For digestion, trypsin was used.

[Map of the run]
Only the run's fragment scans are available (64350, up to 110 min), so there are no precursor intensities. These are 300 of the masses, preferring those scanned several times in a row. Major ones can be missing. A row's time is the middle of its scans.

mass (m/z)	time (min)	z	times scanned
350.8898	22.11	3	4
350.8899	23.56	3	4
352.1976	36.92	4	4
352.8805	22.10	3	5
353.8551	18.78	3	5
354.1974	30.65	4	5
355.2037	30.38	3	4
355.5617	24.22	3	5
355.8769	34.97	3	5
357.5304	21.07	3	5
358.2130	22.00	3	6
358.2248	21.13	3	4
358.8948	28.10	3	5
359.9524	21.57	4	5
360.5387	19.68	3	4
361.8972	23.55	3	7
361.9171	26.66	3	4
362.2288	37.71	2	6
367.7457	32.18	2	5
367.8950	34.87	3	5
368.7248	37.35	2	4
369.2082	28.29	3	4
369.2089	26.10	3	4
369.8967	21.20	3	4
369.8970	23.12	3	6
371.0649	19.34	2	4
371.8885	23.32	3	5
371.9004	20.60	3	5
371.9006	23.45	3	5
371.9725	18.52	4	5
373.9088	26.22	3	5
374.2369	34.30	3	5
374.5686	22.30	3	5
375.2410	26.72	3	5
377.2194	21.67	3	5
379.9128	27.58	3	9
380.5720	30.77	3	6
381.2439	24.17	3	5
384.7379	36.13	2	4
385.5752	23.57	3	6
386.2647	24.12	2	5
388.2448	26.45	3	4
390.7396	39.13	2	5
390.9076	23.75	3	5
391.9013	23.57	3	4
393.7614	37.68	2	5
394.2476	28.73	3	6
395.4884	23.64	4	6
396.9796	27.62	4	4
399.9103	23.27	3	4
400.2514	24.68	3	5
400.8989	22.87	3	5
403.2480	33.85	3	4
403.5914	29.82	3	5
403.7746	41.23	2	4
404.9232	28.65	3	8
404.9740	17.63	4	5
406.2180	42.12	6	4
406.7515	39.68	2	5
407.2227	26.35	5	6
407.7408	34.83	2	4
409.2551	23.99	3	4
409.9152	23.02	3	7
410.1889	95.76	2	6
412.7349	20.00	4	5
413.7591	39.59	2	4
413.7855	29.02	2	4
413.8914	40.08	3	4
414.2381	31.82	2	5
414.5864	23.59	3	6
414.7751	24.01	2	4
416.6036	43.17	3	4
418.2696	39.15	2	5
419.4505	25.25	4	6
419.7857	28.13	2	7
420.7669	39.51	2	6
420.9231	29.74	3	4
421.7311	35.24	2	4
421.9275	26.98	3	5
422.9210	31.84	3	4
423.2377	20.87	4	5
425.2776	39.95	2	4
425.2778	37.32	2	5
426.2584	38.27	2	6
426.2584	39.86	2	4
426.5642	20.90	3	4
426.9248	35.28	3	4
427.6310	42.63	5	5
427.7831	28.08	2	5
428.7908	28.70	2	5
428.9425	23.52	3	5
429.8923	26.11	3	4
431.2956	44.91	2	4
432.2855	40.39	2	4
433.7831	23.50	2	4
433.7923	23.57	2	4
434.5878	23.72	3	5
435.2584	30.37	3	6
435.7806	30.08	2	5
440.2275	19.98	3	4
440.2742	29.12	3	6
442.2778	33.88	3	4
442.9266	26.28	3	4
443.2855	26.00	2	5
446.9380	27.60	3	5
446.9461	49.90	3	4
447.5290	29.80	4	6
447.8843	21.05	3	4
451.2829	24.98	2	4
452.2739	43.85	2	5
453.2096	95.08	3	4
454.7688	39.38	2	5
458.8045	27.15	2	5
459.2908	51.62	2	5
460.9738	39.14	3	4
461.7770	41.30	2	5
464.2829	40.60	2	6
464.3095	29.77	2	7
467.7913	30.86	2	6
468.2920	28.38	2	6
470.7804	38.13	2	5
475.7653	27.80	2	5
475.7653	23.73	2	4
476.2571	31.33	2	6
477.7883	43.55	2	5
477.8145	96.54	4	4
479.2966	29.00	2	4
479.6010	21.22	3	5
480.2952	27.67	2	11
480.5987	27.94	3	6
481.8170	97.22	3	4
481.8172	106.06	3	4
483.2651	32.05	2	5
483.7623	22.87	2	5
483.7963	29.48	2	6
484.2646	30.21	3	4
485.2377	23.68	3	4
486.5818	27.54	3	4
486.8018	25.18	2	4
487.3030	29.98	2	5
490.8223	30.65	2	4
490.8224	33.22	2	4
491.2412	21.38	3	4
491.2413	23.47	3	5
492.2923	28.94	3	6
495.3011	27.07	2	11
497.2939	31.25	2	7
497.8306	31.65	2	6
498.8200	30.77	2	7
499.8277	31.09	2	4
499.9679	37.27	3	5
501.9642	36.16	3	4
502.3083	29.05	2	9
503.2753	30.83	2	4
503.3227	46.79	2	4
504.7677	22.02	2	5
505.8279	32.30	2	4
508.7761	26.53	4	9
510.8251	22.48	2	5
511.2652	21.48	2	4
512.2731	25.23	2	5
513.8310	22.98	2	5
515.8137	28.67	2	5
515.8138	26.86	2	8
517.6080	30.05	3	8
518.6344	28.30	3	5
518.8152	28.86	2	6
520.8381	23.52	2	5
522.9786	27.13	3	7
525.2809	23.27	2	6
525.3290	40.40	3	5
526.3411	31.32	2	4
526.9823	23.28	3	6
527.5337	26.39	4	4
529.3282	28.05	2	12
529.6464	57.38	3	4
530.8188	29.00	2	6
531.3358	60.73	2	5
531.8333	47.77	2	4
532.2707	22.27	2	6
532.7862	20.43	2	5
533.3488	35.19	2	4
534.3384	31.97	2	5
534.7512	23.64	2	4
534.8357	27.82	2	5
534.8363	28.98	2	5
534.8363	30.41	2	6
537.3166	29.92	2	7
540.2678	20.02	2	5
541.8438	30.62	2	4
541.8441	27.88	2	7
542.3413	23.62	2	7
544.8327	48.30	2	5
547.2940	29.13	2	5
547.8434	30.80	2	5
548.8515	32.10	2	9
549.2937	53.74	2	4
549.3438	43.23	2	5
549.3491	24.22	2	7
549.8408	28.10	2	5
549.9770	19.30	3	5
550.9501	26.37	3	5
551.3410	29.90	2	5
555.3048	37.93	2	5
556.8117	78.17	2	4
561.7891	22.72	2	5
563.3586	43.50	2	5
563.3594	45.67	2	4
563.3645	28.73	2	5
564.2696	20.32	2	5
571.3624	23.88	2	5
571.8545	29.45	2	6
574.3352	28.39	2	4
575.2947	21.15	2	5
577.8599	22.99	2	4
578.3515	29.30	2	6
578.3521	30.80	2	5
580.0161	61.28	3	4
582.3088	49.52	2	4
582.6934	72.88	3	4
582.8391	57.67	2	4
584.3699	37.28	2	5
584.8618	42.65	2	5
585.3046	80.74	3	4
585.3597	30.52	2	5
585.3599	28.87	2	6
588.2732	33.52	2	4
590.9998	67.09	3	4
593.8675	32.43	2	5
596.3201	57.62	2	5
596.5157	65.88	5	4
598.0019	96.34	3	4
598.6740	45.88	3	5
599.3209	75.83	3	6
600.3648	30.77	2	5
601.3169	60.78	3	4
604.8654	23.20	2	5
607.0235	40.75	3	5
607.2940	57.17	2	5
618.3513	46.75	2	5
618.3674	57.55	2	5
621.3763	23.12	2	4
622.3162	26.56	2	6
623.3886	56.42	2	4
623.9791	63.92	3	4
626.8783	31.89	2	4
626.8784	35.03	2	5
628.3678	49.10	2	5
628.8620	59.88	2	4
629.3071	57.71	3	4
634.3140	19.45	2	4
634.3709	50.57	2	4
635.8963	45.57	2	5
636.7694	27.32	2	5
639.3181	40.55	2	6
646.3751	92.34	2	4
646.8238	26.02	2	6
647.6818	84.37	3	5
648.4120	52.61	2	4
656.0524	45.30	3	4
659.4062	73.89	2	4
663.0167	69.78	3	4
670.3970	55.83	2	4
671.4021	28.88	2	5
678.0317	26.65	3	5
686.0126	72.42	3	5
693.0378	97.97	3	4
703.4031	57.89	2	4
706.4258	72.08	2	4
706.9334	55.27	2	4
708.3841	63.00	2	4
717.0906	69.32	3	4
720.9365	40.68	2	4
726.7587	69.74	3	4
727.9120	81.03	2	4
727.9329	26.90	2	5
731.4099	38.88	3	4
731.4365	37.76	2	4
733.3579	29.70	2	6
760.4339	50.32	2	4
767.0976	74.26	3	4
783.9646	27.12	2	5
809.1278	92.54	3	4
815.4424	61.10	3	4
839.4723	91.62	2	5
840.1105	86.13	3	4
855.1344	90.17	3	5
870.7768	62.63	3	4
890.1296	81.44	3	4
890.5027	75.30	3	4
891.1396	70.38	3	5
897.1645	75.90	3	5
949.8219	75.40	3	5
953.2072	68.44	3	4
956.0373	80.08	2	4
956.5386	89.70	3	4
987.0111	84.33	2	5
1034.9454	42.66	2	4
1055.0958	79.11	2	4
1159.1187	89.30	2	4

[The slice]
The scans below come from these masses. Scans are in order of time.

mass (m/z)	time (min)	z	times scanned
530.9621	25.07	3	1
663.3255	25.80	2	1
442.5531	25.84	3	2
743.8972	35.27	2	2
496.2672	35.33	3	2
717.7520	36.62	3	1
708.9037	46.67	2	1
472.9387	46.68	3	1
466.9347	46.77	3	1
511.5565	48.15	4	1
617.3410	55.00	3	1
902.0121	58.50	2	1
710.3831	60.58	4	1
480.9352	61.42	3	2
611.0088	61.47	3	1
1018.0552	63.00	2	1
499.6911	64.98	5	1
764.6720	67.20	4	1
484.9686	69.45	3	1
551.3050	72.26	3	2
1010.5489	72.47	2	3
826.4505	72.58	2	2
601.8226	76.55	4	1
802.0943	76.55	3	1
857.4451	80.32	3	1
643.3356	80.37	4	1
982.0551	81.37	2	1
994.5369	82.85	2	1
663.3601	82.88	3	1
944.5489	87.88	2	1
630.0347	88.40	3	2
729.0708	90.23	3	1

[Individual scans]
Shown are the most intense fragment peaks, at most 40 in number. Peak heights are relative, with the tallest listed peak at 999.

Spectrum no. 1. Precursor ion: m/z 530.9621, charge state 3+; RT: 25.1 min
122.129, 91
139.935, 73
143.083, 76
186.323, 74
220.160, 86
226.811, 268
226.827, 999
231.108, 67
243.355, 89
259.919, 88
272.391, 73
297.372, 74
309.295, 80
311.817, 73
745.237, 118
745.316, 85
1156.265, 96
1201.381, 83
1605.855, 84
Call: unassigned

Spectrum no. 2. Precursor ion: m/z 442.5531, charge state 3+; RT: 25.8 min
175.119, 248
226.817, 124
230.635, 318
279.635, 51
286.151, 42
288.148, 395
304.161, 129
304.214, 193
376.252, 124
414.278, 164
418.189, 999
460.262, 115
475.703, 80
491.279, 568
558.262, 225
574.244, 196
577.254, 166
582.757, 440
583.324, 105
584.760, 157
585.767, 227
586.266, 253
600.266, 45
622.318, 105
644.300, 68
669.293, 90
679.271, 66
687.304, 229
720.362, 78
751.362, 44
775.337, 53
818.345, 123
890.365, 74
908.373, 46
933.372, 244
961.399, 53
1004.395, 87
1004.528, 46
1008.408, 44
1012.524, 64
Call: [TMTpro]-ADMEDRER, probability 0.99
Assignments: 175.119: y(1) | 304.161: y(2) | 460.262: y(3) | 230.635: y(3)^2 | 288.148: y(4)^2 | 418.189: y(6)^2 | 475.703: y(7)^2 | 376.252: b(1) | 491.279: b(2) | 622.318: b(3) | 751.362: b(4) | 286.151: y(2)-H2O | 558.262: y(4)-NH3 | 279.635: y(4)-NH3^2 | 687.304: y(5)-NH3 | 818.345: y(6)-NH3 | 933.372: y(7)-NH3

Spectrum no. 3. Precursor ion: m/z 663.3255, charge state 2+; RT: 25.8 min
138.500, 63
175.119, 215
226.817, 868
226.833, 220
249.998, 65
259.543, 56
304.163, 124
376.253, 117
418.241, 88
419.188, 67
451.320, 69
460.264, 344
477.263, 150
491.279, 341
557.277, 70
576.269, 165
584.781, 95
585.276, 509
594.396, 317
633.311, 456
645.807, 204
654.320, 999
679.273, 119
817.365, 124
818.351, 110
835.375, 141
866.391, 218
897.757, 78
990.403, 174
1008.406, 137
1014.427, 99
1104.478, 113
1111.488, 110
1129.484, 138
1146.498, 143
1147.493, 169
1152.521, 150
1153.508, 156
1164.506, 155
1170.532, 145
Same neutral mass as scan 2, in a different charge state and at about the same time. Shared peaks include that scan's b(1), b(2), y(1), y(2) and y(3).
Call: [TMTpro]-ADMEDRER, probability 0.98
Assignments: 175.119: y(1) | 304.163: y(2) | 460.264: y(3) | 835.375: y(6) | 376.253: b(1) | 491.279: b(2) | 866.391: b(5) | 576.269: b(7)^2 | 557.277: y(4)-H2O | 817.365: y(6)-H2O | 818.351: y(6)-NH3 | 654.320: prec-H2O^2

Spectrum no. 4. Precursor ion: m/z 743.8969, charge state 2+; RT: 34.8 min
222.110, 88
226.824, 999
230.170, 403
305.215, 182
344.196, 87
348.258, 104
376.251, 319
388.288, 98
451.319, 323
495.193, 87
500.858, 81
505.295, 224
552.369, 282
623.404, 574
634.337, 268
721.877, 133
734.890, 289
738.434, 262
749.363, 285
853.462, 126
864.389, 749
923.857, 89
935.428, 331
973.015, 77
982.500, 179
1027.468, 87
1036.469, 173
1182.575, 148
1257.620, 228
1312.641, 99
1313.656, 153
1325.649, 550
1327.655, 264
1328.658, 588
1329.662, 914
Call: [TMTpro]-AEEDDATK[TMTpro], probability 0.99
Assignments: 451.319: y(1) | 552.369: y(2) | 623.404: y(3) | 738.434: y(4) | 853.462: y(5) | 982.500: y(6) | 376.251: b(1) | 505.295: b(2) | 634.337: b(3) | 749.363: b(4) | 864.389: b(5) | 935.428: b(6) | 1036.469: b(7) | 348.258: a(1) | 734.890: prec-H2O^2 | 305.215: whole tag

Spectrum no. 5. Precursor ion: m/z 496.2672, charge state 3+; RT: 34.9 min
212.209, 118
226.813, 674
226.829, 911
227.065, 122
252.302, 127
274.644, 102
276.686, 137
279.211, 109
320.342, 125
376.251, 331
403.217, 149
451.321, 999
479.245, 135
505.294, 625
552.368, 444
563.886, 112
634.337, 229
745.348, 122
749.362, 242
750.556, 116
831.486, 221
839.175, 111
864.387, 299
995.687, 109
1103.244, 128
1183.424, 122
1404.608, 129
The same neutral mass as scan 4, in a different charge state and at about the same time. Shared peaks include scan 4's b(1), b(2), b(3), b(4), b(5), y(1) and y(2).
Call: [TMTpro]-AEEDDATK[TMTpro], probability 0.99
Assignments: 451.321: y(1) | 552.368: y(2) | 276.686: y(2)^2 | 376.251: b(1) | 505.294: b(2) | 634.337: b(3) | 749.362: b(4) | 864.387: b(5)

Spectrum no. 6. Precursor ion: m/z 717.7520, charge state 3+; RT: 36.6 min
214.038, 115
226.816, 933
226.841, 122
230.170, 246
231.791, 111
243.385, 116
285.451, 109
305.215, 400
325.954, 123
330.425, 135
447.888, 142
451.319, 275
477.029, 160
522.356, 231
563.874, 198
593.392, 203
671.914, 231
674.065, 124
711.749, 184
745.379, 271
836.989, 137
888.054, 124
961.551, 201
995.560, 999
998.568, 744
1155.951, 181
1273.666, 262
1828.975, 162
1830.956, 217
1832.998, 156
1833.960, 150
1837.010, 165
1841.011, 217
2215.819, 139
Call: [TMTpro]-SSTQTTDK[TMTpro]TAAK[TMTpro], probability 0.99
Assignments: 451.319: y(1) | 522.356: y(2) | 593.392: y(3) | 563.874: y(5)^2 | 671.914: y(7)^2 | 836.989: y(10)^2 | 711.749: prec-H2O^3 | 305.215: whole tag

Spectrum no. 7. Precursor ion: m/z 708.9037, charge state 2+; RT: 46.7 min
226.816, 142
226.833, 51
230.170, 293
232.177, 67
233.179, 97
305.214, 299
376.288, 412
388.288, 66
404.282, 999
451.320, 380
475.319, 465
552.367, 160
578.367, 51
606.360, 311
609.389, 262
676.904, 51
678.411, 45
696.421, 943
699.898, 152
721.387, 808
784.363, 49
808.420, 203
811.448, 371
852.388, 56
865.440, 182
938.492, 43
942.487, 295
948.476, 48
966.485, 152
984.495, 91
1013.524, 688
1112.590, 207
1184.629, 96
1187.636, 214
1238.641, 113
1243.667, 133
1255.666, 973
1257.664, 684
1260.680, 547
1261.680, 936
Call: [TMTpro]-VAMDSGTK[TMTpro], probability 0.99
Assignments: 451.320: y(1) | 552.367: y(2) | 609.389: y(3) | 696.421: y(4) | 811.448: y(5) | 942.487: y(6) | 1013.524: y(7) | 404.282: b(1) | 475.319: b(2) | 606.360: b(3) | 721.387: b(4) | 808.420: b(5) | 865.440: b(6) | 966.485: b(7) | 678.411: y(4)-H2O | 948.476: b(7)-H2O | 376.288: a(1) | 578.367: a(3) | 938.492: a(7) | 699.898: prec-H2O^2 | 305.214: whole tag

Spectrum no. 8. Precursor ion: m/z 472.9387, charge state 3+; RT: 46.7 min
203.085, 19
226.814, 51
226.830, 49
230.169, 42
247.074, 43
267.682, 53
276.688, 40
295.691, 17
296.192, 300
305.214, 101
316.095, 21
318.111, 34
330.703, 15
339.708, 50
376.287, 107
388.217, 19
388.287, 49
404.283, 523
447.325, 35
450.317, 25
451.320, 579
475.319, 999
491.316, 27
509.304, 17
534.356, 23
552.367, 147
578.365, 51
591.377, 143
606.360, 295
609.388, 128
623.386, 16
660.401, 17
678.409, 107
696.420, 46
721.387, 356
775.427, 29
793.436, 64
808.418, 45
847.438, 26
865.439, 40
Same neutral mass as scan 7, in a different charge state and at about the same time. Shared peaks include that scan's b(3), b(4), b(5), b(6), y(1), y(2), y(3) and y(4).
Call: [TMTpro]-VAMDSGTK[TMTpro], probability 0.99
Assignments: 451.320: y(1) | 552.367: y(2) | 276.688: y(2)^2 | 609.388: y(3) | 696.420: y(4) | 404.283: b(1) | 475.319: b(2) | 606.360: b(3) | 721.387: b(4) | 808.418: b(5) | 865.439: b(6) | 534.356: y(2)-H2O | 267.682: y(2)-H2O^2 | 591.377: y(3)-H2O | 296.192: y(3)-H2O^2 | 678.409: y(4)-H2O | 339.708: y(4)-H2O^2 | 793.436: y(5)-H2O | 376.287: a(1) | 447.325: a(2) | 578.365: a(3) | 203.085: internal-AM | 247.074: internal-MD | 318.111: internal-AMD | 305.214: whole tag

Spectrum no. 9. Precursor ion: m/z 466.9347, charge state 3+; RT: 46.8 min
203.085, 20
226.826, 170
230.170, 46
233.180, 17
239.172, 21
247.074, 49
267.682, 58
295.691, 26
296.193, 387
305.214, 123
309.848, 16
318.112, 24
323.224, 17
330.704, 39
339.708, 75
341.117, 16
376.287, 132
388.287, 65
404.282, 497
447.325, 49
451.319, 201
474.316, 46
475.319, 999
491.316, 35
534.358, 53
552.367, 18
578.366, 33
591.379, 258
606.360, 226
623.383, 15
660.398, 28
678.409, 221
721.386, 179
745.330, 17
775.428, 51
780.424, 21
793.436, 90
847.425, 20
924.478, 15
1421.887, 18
Relative to scan 7, this peptide measures about 18.01 Da lighter. The peaks in common include that scan's b(1), b(2), b(3), b(4) and y(1). Shifted by that mass: that scan's y(2) to 534.358, y(3) to 591.379, y(4) to 678.409, y(5) to 793.436, y(6) to 924.478.
Call: [TMTpro]-VAMDSGT[Dehydrated]K[TMTpro], probability 0.80; alternatively [TMTpro]-VAMDS[Dehydrated]GTK[TMTpro], probability 0.05
The fragments leave the site open.
Assignments, taking the likeliest candidate: 451.319: y(1) | 534.358: y(2) | 267.682: y(2)^2 | 591.379: y(3) | 296.193: y(3)^2 | 678.409: y(4) | 339.708: y(4)^2 | 793.436: y(5) | 924.478: y(6) | 404.282: b(1) | 475.319: b(2) | 606.360: b(3) | 721.386: b(4) | 660.398: y(4)-H2O | 330.704: y(4)-H2O^2 | 775.428: y(5)-H2O | 847.425: b(6)-H2O | 376.287: a(1) | 447.325: a(2) | 578.366: a(3) | 203.085: internal-AM | 247.074: internal-MD | 318.112: internal-AMD | 305.214: whole tag

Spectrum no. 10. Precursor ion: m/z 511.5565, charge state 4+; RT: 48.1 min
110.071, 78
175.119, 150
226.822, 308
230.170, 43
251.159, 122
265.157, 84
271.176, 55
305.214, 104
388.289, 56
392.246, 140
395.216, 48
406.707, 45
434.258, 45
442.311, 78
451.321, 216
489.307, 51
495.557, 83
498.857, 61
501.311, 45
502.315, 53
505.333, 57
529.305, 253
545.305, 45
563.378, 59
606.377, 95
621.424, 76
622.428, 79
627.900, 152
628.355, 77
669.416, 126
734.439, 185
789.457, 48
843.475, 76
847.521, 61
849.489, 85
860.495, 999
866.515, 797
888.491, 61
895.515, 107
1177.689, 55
Call: [TMTpro]-SHLM[Oxidation]EELK[TMTpro]K[TMTpro], probability 0.99
Assignments: 451.321: y(1) | 442.311: y(2)^2 | 498.857: y(3)^2 | 563.378: y(4)^2 | 627.900: y(5)^2 | 392.246: b(1) | 529.305: b(2) | 265.157: b(2)^2 | 395.216: b(4)^2 | 501.311: a(2) | 495.557: prec-CH4SO^4 | 110.071: imm. H | 305.214: whole tag

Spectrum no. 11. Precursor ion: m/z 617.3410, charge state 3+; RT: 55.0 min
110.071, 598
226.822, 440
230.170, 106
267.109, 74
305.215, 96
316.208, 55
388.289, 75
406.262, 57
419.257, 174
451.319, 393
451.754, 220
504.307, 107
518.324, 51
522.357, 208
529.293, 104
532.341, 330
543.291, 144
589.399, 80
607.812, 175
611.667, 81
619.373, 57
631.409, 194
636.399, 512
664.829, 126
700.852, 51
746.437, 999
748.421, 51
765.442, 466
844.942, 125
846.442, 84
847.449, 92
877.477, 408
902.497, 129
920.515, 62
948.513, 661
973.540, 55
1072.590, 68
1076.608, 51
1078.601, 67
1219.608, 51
Call: [TMTpro]-NLVDMAHENAK[TMTpro], probability 0.99
Assignments: 451.319: y(1) | 522.357: y(2) | 636.399: y(3) | 765.442: y(4) | 902.497: y(5) | 451.754: y(5)^2 | 973.540: y(6) | 1219.608: y(8) | 419.257: b(1) | 532.341: b(2) | 631.409: b(3) | 746.437: b(4) | 877.477: b(5) | 948.513: b(6) | 543.291: b(7)^2 | 607.812: b(8)^2 | 664.829: b(9)^2 | 619.373: y(3)-NH3 | 748.421: y(4)-NH3 | 920.515: a(6) | 611.667: prec-NH3^3 | 267.109: internal-HE | 110.071: imm. H | 305.215: whole tag

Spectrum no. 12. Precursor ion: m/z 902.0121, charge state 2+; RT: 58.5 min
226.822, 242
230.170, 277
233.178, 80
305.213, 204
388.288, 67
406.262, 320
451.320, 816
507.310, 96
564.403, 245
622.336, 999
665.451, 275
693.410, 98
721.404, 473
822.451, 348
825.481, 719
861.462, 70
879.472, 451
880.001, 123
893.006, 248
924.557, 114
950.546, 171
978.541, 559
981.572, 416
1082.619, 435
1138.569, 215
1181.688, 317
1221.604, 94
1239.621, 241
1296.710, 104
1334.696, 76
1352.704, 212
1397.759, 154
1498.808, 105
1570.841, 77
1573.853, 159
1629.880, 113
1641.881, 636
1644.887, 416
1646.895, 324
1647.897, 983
Call: [TMTpro]-TTDVTGVC[Carbamidomethyl]TLK[TMTpro], probability 0.99
Assignments: 451.320: y(1) | 564.403: y(2) | 665.451: y(3) | 825.481: y(4) | 924.557: y(5) | 981.572: y(6) | 1082.619: y(7) | 1181.688: y(8) | 1296.710: y(9) | 1397.759: y(10) | 406.262: b(1) | 507.310: b(2) | 622.336: b(3) | 721.404: b(4) | 822.451: b(5) | 879.472: b(6) | 978.541: b(7) | 1138.569: b(8) | 1239.621: b(9) | 1352.704: b(10) | 861.462: b(6)-H2O | 1221.604: b(9)-H2O | 1334.696: b(10)-H2O | 693.410: a(4) | 950.546: a(7) | 893.006: prec-H2O^2 | 305.213: whole tag

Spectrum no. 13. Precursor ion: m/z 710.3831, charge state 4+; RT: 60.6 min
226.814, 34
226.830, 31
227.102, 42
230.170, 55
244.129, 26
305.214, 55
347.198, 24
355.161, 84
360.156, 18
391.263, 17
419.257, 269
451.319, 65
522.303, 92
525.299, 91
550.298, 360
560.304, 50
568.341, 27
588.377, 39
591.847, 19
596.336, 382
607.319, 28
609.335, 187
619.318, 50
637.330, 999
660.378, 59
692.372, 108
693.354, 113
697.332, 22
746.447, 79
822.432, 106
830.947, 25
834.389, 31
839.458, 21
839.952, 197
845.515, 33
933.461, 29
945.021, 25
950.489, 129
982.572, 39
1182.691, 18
Call: [TMTpro]-GYAPEQPIPFDHSLHVGTHK[TMTpro], probability 0.99
Assignments: 451.319: y(1) | 588.377: y(2) | 746.447: y(4) | 845.515: y(5) | 982.572: y(6) | 1182.691: y(8) | 591.847: y(8)^2 | 660.378: y(9)^2 | 839.952: y(12)^2 | 560.304: y(12)^3 | 945.021: y(14)^2 | 525.299: b(2) | 596.336: b(3) | 822.432: b(5) | 950.489: b(6) | 830.947: y(12)-H2O^2 | 933.461: b(6)-NH3 | 568.341: a(3) | 355.161: internal-PEQ | 360.156: internal-PFD | 697.332: internal-PFDHSL | 305.214: whole tag

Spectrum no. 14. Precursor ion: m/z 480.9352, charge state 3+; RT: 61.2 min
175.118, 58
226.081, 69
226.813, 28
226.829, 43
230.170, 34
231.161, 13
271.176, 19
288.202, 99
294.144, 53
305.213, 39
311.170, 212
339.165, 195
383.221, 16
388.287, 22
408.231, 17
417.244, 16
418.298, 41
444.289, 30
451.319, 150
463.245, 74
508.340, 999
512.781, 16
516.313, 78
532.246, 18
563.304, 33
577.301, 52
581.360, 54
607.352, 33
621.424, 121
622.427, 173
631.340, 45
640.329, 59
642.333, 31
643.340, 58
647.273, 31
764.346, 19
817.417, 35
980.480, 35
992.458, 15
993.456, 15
Call: [TMTpro]-RYWDVELR, probability 0.99
Assignments: 175.118: y(1) | 288.202: y(2) | 417.244: y(3) | 516.313: y(4) | 631.340: y(5) | 817.417: y(6) | 980.480: y(7) | 231.161: b(1)^2 | 463.245: b(4)^2 | 512.781: b(5)^2 | 577.301: b(6)^2 | 271.176: y(2)-NH3 | 607.352: b(2)-NH3 | 305.213: whole tag

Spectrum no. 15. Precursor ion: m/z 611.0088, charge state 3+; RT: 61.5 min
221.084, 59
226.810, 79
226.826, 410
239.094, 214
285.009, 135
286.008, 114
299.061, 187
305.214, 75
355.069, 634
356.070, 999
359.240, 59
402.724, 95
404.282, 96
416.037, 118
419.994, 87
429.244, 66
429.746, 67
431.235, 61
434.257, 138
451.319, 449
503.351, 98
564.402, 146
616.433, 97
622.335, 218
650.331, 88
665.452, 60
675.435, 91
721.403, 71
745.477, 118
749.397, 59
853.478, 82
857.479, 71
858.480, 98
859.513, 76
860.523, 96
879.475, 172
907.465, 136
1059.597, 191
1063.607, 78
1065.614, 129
Against scan 12, this peptide measures about 27.99 Da heavier. The peaks in common include that scan's y(1), y(2) and y(3). Shifted by that mass: scan 12's b(1) to 434.257, b(3) to 650.331, b(4) to 749.397, b(6) to 907.465.
Call: [TMTpro]-T[Formyl]TDVTGVC[Carbamidomethyl]TLK[TMTpro], probability 0.60; alternatively [TMTpro]-TTDVTGVC[Carbamidomethyl]T[Formyl]LK[TMTpro], probability 0.20; alternatively [TMTpro]-TTDVT[Formyl]GVC[Carbamidomethyl]TLK[TMTpro], probability 0.05
The fragments leave the site open.
Assignments, taking the likeliest candidate: 451.319: y(1) | 564.402: y(2) | 665.452: y(3) | 434.257: b(1) | 650.331: b(3) | 749.397: b(4) | 907.465: b(6) | 622.335: a(3) | 721.403: a(4) | 879.475: a(6) | 305.214: whole tag

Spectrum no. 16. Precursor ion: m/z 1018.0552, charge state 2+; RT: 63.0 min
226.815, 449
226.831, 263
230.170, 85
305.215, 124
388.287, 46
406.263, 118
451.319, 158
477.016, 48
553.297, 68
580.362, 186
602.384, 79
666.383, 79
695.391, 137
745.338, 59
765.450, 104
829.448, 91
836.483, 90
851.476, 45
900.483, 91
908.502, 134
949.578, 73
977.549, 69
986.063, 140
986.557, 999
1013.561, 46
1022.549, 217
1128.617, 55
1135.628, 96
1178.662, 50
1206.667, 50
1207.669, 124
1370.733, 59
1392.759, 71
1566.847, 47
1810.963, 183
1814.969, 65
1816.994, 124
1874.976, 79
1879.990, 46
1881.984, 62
Call: [TMTpro]-TM[Oxidation]LYAINGGVDEK[TMTpro], probability 0.99
Assignments: 451.319: y(1) | 580.362: y(2) | 695.391: y(3) | 851.476: y(5) | 908.502: y(6) | 1022.549: y(7) | 1135.628: y(8) | 1206.667: y(9) | 406.263: b(1) | 553.297: b(2) | 666.383: b(3) | 829.448: b(4) | 900.483: b(5) | 1013.561: b(6) | 602.384: b(3)-CH4SO | 765.450: b(4)-CH4SO | 836.483: b(5)-CH4SO | 986.063: prec-CH4SO^2 | 305.215: whole tag

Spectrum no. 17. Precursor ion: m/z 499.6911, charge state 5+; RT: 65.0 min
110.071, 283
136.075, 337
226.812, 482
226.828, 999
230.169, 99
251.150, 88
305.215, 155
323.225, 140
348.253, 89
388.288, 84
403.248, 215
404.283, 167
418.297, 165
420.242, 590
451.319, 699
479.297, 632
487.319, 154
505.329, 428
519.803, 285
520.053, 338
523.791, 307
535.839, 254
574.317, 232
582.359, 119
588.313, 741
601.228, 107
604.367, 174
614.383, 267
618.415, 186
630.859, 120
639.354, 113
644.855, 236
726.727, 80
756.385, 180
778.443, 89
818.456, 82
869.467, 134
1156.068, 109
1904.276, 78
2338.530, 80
Call: unknown

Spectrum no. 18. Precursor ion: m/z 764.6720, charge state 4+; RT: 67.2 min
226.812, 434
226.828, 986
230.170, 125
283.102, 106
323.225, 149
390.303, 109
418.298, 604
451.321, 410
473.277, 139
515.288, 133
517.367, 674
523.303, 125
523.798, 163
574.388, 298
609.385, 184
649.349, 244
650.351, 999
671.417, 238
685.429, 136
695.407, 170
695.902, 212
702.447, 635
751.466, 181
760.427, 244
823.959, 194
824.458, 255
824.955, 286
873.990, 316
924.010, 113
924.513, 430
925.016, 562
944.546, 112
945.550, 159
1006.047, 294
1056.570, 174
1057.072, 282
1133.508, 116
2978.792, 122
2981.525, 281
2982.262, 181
Call: [TMTpro]-LVGQNQTYTVQEGDK[TMTpro]N[Deamidated]LQAIAR, probability 0.45; alternatively [TMTpro]-LVGQNQTYTVQ[Deamidated]EGDK[TMTpro]NLQAIAR, probability 0.15; alternatively other, probability 0.40
The fragments leave the site open.
Assignments, taking the likeliest candidate: 671.417: y(6) | 695.902: y(10)^2 | 760.427: y(11)^2 | 824.458: y(12)^2 | 873.990: y(13)^2 | 924.513: y(14)^2 | 1006.047: y(15)^2 | 1056.570: y(16)^2 | 418.298: b(1) | 517.367: b(2) | 574.388: b(3) | 702.447: b(4) | 944.546: b(6) | 685.429: b(4)-NH3 | 390.303: a(1) | 824.955: y(12)^2+i | 925.016: y(14)^2+i | 1057.072: y(16)^2+i

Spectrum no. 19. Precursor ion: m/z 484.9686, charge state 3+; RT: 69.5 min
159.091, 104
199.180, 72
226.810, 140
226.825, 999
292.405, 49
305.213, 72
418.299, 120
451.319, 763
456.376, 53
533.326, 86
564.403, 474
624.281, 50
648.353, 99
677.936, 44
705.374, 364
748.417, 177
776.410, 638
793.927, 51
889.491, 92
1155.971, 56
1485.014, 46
Call: [TMTpro]-LDDGALLK[TMTpro], probability 0.98
Assignments: 451.319: y(1) | 564.403: y(2) | 418.299: b(1) | 533.326: b(2) | 648.353: b(3) | 705.374: b(4) | 776.410: b(5) | 889.491: b(6) | 748.417: a(5) | 305.213: whole tag

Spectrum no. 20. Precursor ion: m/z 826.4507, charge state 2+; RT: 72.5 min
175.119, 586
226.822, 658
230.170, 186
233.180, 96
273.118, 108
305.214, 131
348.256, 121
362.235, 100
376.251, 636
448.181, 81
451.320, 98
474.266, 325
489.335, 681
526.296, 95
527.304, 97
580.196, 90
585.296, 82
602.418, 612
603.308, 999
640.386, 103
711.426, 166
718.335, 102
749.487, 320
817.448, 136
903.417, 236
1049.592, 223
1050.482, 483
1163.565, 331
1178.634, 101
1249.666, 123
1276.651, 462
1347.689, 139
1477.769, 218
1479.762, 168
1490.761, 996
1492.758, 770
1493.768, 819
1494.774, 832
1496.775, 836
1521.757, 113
Call: [TMTpro]-ALIFGQDEAIDR, probability 0.99
Assignments: 175.119: y(1) | 474.266: y(4) | 603.308: y(5) | 718.335: y(6) | 903.417: y(8) | 1050.482: y(9) | 1163.565: y(10) | 1276.651: y(11) | 376.251: b(1) | 489.335: b(2) | 602.418: b(3) | 749.487: b(4) | 1049.592: b(7) | 1178.634: b(8) | 1249.666: b(9) | 1477.769: b(11) | 273.118: y(2)-NH3 | 585.296: y(5)-H2O | 348.256: a(1) | 817.448: prec-H2O^2 | 448.181: internal-FGQD | 305.214: whole tag

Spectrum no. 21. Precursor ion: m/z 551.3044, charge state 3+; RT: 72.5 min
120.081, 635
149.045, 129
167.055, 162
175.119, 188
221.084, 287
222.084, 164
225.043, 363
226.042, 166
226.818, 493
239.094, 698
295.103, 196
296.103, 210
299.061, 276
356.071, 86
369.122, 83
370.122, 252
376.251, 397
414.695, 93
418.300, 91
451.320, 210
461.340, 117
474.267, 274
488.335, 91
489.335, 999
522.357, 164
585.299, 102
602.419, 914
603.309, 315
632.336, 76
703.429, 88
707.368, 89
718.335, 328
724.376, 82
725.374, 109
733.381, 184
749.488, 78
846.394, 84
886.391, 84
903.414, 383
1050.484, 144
Same neutral mass as scan 20, at another charge and at about the same time. Shared peaks include scan 20's b(3), b(4), y(1), y(4), y(5), y(6), y(8) and y(9).
Call: [TMTpro]-ALIFGQDEAIDR, probability 0.99
Assignments: 175.119: y(1) | 474.267: y(4) | 603.309: y(5) | 718.335: y(6) | 846.394: y(7) | 903.414: y(8) | 1050.484: y(9) | 376.251: b(1) | 489.335: b(2) | 602.419: b(3) | 749.488: b(4) | 585.299: y(5)-H2O | 414.695: y(7)-H2O^2 | 886.391: y(8)-NH3 | 461.340: a(2) | 120.081: imm. F

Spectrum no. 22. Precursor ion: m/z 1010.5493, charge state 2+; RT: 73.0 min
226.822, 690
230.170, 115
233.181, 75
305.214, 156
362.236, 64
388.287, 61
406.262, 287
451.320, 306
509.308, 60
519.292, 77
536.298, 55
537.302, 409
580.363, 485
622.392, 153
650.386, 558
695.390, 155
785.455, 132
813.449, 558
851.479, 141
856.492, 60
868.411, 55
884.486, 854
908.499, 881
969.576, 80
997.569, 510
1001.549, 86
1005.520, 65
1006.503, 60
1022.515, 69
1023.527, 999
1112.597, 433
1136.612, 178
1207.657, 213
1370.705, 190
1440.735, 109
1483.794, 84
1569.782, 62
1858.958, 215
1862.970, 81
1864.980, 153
Against scan 16, this peptide measures about 15.01 Da lighter. The peaks in common include scan 16's b(1), y(1), y(2), y(3), y(5) and y(6).
Call: [TMTpro]-TMLYAIN[Deamidated]GGVDEK[TMTpro], probability 0.99
Assignments: 451.320: y(1) | 580.363: y(2) | 695.390: y(3) | 851.479: y(5) | 908.499: y(6) | 1023.527: y(7) | 1136.612: y(8) | 1207.657: y(9) | 1370.705: y(10) | 1483.794: y(11) | 406.262: b(1) | 537.302: b(2) | 650.386: b(3) | 813.449: b(4) | 884.486: b(5) | 997.569: b(6) | 1112.597: b(7) | 1440.735: b(11) | 1569.782: b(12) | 1005.520: y(7)-H2O | 1006.503: y(7)-NH3 | 519.292: b(2)-H2O | 509.308: a(2) | 622.392: a(3) | 785.455: a(4) | 856.492: a(5) | 969.576: a(6) | 1001.549: prec-H2O^2 | 305.214: whole tag

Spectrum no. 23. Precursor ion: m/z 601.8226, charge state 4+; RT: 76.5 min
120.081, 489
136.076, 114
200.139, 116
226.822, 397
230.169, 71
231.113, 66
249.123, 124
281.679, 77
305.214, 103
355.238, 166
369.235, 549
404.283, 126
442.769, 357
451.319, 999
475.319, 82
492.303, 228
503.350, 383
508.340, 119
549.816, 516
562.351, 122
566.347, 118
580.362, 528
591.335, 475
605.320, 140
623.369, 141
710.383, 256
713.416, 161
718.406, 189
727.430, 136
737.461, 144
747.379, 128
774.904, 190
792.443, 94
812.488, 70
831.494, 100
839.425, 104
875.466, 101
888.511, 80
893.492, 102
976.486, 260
Call: [TMTpro]-VVPHFVDTYGEEFEK[TMTpro], probability 0.99
Assignments: 451.319: y(1) | 580.362: y(2) | 727.430: y(3) | 404.283: b(1) | 503.350: b(2) | 737.461: b(4) | 369.235: b(4)^2 | 442.769: b(5)^2 | 492.303: b(6)^2 | 549.816: b(7)^2 | 710.383: b(10)^2 | 774.904: b(11)^2 | 839.425: b(12)^2 | 562.351: y(2)-H2O | 281.679: y(2)-H2O^2 | 591.335: b(8)-H2O^2 | 120.081: imm. F | 136.076: imm. Y | 305.214: whole tag
Further peaks fit a co-eluting peptide: [TMTpro]-ASTLDTVVFDK[TMTpro], charge 3, m/z 602.02; its peaks: 566.347: y(2) | 713.416: y(3) | 792.443: b(5) | 812.488: y(4) | 893.492: b(6)

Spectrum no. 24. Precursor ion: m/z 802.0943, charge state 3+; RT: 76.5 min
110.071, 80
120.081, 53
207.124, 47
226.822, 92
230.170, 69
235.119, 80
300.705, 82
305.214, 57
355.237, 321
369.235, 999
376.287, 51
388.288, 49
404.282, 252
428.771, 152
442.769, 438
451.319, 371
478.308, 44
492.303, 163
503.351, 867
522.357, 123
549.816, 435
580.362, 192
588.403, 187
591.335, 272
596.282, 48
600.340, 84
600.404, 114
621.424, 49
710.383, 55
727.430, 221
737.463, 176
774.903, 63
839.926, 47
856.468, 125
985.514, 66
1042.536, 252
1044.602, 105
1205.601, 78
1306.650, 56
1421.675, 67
Same neutral mass as scan 23, in a different charge state and at about the same time. Shared peaks include scan 23's b(5)^2, b(6)^2, b(7)^2, b(10)^2, b(11)^2, y(1), y(2) and y(3).
Call: [TMTpro]-VVPHFVDTYGEEFEK[TMTpro], probability 0.99
Assignments: 451.319: y(1) | 580.362: y(2) | 727.430: y(3) | 856.468: y(4) | 985.514: y(5) | 1042.536: y(6) | 1205.601: y(7) | 1306.650: y(8) | 1421.675: y(9) | 404.282: b(1) | 503.351: b(2) | 600.404: b(3) | 737.463: b(4) | 369.235: b(4)^2 | 442.769: b(5)^2 | 492.303: b(6)^2 | 549.816: b(7)^2 | 600.340: b(8)^2 | 710.383: b(10)^2 | 774.903: b(11)^2 | 591.335: b(8)-H2O^2 | 376.287: a(1) | 207.124: internal-PH-CO | 235.119: internal-PH | 596.282: internal-PHFVD | 110.071: imm. H | 120.081: imm. F | 305.214: whole tag

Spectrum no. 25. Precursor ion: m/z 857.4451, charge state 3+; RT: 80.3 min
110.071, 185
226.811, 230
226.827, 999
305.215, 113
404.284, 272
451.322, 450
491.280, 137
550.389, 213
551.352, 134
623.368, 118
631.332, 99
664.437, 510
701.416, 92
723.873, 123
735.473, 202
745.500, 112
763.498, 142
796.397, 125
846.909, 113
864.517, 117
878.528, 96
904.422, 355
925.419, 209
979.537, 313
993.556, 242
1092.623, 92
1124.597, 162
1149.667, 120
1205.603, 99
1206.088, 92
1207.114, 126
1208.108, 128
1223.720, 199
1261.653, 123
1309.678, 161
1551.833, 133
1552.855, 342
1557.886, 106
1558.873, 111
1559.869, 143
Call: [TMTpro]-VFIAEDLGC[Carbamidomethyl]HMDDVNVK[TMTpro], probability 0.99
Assignments: 451.322: y(1) | 550.389: y(2) | 763.498: y(4) | 878.528: y(5) | 993.556: y(6) | 1124.597: y(7) | 1261.653: y(8) | 631.332: y(8)^2 | 796.397: y(11)^2 | 404.284: b(1) | 551.352: b(2) | 664.437: b(3) | 735.473: b(4) | 864.517: b(5) | 979.537: b(6) | 1092.623: b(7) | 1309.678: b(9) | 723.873: b(10)^2 | 846.909: b(12)^2 | 904.422: b(13)^2 | 110.071: imm. H | 305.215: whole tag

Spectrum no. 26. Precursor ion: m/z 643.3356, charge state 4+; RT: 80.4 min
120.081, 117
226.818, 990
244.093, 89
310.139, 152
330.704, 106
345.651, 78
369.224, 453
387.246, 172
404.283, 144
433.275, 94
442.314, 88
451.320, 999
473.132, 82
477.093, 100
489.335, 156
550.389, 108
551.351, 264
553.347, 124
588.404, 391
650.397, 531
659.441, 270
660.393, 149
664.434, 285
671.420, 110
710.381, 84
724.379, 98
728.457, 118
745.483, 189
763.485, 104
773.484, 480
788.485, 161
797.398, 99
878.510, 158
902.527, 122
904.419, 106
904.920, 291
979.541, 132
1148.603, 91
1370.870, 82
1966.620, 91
The same neutral mass as scan 25, in a different charge state and at about the same time. Recurring here: that scan's b(1), b(2), b(3), b(6), b(13)^2, y(1) and y(2).
Call: [TMTpro]-VFIAEDLGC[Carbamidomethyl]HMDDVNVK[TMTpro], probability 0.99
Assignments: 451.320: y(1) | 550.389: y(2) | 404.283: b(1) | 551.351: b(2) | 664.434: b(3) | 979.541: b(6) | 904.419: b(13)^2 | 120.081: imm. F

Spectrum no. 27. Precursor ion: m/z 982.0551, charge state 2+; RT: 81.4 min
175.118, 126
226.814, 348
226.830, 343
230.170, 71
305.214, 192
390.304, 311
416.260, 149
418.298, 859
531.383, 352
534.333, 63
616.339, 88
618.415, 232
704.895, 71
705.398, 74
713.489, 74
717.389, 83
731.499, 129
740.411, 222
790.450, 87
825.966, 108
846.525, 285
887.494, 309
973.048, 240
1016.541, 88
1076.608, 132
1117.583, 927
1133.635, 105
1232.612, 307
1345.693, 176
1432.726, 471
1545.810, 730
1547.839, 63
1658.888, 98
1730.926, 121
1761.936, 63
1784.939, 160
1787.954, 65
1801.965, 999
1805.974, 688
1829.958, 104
Call: [TMTpro]-ILSIDTEGLTAEQIR, probability 0.99
Assignments: 175.118: y(1) | 416.260: y(3) | 616.339: y(5) | 717.389: y(6) | 887.494: y(8) | 1016.541: y(9) | 1117.583: y(10) | 1232.612: y(11) | 1345.693: y(12) | 1432.726: y(13) | 1545.810: y(14) | 418.298: b(1) | 531.383: b(2) | 618.415: b(3) | 731.499: b(4) | 846.525: b(5) | 1076.608: b(7) | 1133.635: b(8) | 1547.839: b(12) | 713.489: b(4)-H2O | 1658.888: b(13)-NH3 | 390.304: a(1) | 973.048: prec-H2O^2 | 305.214: whole tag

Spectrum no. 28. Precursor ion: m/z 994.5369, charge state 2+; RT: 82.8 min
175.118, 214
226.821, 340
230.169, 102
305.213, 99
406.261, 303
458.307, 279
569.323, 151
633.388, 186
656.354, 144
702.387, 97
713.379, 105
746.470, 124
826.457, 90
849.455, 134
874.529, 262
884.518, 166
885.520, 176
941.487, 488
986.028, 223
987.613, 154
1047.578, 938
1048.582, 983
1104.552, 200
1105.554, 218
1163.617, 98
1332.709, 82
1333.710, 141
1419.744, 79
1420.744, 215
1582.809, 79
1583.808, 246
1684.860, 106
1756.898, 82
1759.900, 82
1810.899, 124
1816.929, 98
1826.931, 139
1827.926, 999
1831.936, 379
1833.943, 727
Call: [TMTpro]-TYSGLDYPSLEAVIR, probability 0.99
Assignments: 175.118: y(1) | 458.307: y(4) | 884.518: y(8) | 1047.578: y(9) | 1332.709: y(12) | 1419.744: y(13) | 1582.809: y(14) | 406.261: b(1) | 569.323: b(2) | 656.354: b(3) | 713.379: b(4) | 826.457: b(5) | 941.487: b(6) | 1104.552: b(7) | 986.028: prec-NH3^2 | 305.213: whole tag | 885.520: y(8)+i | 1048.582: y(9)+i | 1105.554: b(7)+i

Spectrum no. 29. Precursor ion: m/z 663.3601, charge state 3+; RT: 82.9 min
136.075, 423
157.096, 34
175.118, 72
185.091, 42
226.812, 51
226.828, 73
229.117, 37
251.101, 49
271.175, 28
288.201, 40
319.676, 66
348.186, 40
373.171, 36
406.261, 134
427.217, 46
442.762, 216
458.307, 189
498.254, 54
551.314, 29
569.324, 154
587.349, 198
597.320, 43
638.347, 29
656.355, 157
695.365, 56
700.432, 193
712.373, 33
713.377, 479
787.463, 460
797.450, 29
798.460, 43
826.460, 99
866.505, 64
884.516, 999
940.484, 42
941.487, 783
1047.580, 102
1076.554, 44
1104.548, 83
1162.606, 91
The same neutral mass as scan 28, at another charge and at about the same time. The peaks in common include scan 28's b(4), b(5), b(6), b(7), y(1), y(4), y(8) and y(9).
Call: [TMTpro]-TYSGLDYPSLEAVIR, probability 0.99
Assignments: 175.118: y(1) | 288.201: y(2) | 458.307: y(4) | 587.349: y(5) | 700.432: y(6) | 787.463: y(7) | 884.516: y(8) | 442.762: y(8)^2 | 1047.580: y(9) | 1162.606: y(10) | 638.347: y(11)^2 | 406.261: b(1) | 569.324: b(2) | 656.355: b(3) | 713.377: b(4) | 826.460: b(5) | 941.487: b(6) | 1104.548: b(7) | 271.175: y(2)-NH3 | 866.505: y(8)-H2O | 551.314: b(2)-H2O | 695.365: b(4)-H2O | 798.460: a(5) | 1076.554: a(7) | 157.096: internal-PS-CO | 185.091: internal-PS | 229.117: internal-LD | 251.101: internal-YS | 373.171: internal-SGLD | 427.217: internal-PSLE | 498.254: internal-PSLEA | 597.320: internal-PSLEAV | 136.075: imm. Y

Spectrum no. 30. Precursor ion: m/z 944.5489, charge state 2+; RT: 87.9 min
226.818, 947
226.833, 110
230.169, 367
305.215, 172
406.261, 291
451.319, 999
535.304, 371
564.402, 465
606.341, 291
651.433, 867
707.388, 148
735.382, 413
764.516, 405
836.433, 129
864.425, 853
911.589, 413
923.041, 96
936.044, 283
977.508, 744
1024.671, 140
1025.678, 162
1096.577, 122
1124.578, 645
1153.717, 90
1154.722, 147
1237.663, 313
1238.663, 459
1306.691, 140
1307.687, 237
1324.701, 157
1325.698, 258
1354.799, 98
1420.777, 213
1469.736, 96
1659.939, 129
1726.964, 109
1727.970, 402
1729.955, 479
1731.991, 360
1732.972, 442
Call: [TMTpro]-TEAEELFLSLK[TMTpro], probability 0.99
Assignments: 451.319: y(1) | 564.402: y(2) | 651.433: y(3) | 764.516: y(4) | 911.589: y(5) | 1024.671: y(6) | 1153.717: y(7) | 406.261: b(1) | 535.304: b(2) | 606.341: b(3) | 735.382: b(4) | 864.425: b(5) | 977.508: b(6) | 1124.578: b(7) | 1237.663: b(8) | 1324.701: b(9) | 1306.691: b(9)-H2O | 707.388: a(4) | 836.433: a(5) | 1096.577: a(7) | 305.215: whole tag | 1025.678: y(6)+i | 1238.663: b(8)+i

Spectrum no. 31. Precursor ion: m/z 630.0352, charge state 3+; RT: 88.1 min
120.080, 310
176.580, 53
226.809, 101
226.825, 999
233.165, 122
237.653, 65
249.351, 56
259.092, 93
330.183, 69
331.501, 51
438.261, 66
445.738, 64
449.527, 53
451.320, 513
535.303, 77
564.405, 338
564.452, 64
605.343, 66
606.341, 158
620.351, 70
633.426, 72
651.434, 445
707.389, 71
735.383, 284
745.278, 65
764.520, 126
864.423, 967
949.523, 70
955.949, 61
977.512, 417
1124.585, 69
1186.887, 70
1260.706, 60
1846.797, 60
The same neutral mass as scan 30, in a different charge state and at about the same time. Shared peaks include that scan's b(4), b(5), b(6), b(7), y(1), y(2), y(3) and y(4).
Call: [TMTpro]-TEAEELFLSLK[TMTpro], probability 0.99
Assignments: 451.320: y(1) | 564.405: y(2) | 651.434: y(3) | 764.520: y(4) | 535.303: b(2) | 606.341: b(3) | 735.383: b(4) | 864.423: b(5) | 977.512: b(6) | 1124.585: b(7) | 633.426: y(3)-H2O | 707.389: a(4) | 259.092: internal-EE | 120.080: imm. F

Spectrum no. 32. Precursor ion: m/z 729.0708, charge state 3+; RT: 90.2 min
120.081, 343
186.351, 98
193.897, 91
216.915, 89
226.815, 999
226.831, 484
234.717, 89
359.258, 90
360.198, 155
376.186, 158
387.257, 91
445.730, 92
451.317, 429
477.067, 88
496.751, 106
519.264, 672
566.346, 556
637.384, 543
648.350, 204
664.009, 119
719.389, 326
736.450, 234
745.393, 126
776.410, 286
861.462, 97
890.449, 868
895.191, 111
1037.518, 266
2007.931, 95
Call: [TMTpro]-VEDAGNFLDALVADK[TMTpro], probability 0.99
Assignments: 451.317: y(1) | 566.346: y(2) | 637.384: y(3) | 736.450: y(4) | 648.350: b(3) | 719.389: b(4) | 776.410: b(5) | 890.449: b(6) | 1037.518: b(7) | 376.186: internal-FLD | 120.081: imm. F

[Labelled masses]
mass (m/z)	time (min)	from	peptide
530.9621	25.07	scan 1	no label
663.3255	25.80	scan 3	[TMTpro]-ADMEDRER
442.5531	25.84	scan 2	[TMTpro]-ADMEDRER
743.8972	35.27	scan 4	[TMTpro]-AEEDDATK[TMTpro]
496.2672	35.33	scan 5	[TMTpro]-AEEDDATK[TMTpro]
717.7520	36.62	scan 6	[TMTpro]-SSTQTTDK[TMTpro]TAAK[TMTpro]
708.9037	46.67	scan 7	[TMTpro]-VAMDSGTK[TMTpro]
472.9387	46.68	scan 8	[TMTpro]-VAMDSGTK[TMTpro]
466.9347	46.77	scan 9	[TMTpro]-VAMDSGT[Dehydrated]K[TMTpro] (site uncertain)
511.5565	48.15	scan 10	[TMTpro]-SHLM[Oxidation]EELK[TMTpro]K[TMTpro]
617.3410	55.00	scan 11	[TMTpro]-NLVDMAHENAK[TMTpro]
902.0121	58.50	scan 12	[TMTpro]-TTDVTGVC[Carbamidomethyl]TLK[TMTpro]
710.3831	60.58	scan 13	[TMTpro]-GYAPEQPIPFDHSLHVGTHK[TMTpro]
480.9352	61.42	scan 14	[TMTpro]-RYWDVELR
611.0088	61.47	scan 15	[TMTpro]-T[Formyl]TDVTGVC[Carbamidomethyl]TLK[TMTpro] (site uncertain)
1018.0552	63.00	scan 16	[TMTpro]-TM[Oxidation]LYAINGGVDEK[TMTpro]
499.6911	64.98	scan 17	no label
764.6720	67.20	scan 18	[TMTpro]-LVGQNQTYTVQEGDK[TMTpro]N[Deamidated]LQAIAR (only a guess)
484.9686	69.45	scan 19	[TMTpro]-LDDGALLK[TMTpro]
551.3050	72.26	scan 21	[TMTpro]-ALIFGQDEAIDR
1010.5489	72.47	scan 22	[TMTpro]-TMLYAIN[Deamidated]GGVDEK[TMTpro]
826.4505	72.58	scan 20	[TMTpro]-ALIFGQDEAIDR
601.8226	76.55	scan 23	[TMTpro]-VVPHFVDTYGEEFEK[TMTpro]
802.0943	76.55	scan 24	[TMTpro]-VVPHFVDTYGEEFEK[TMTpro]
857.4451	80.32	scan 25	[TMTpro]-VFIAEDLGC[Carbamidomethyl]HMDDVNVK[TMTpro]
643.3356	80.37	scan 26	[TMTpro]-VFIAEDLGC[Carbamidomethyl]HMDDVNVK[TMTpro]
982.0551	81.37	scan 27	[TMTpro]-ILSIDTEGLTAEQIR
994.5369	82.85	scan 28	[TMTpro]-TYSGLDYPSLEAVIR
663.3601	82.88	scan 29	[TMTpro]-TYSGLDYPSLEAVIR
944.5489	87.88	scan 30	[TMTpro]-TEAEELFLSLK[TMTpro]
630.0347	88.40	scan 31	[TMTpro]-TEAEELFLSLK[TMTpro]
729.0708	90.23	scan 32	[TMTpro]-VEDAGNFLDALVADK[TMTpro]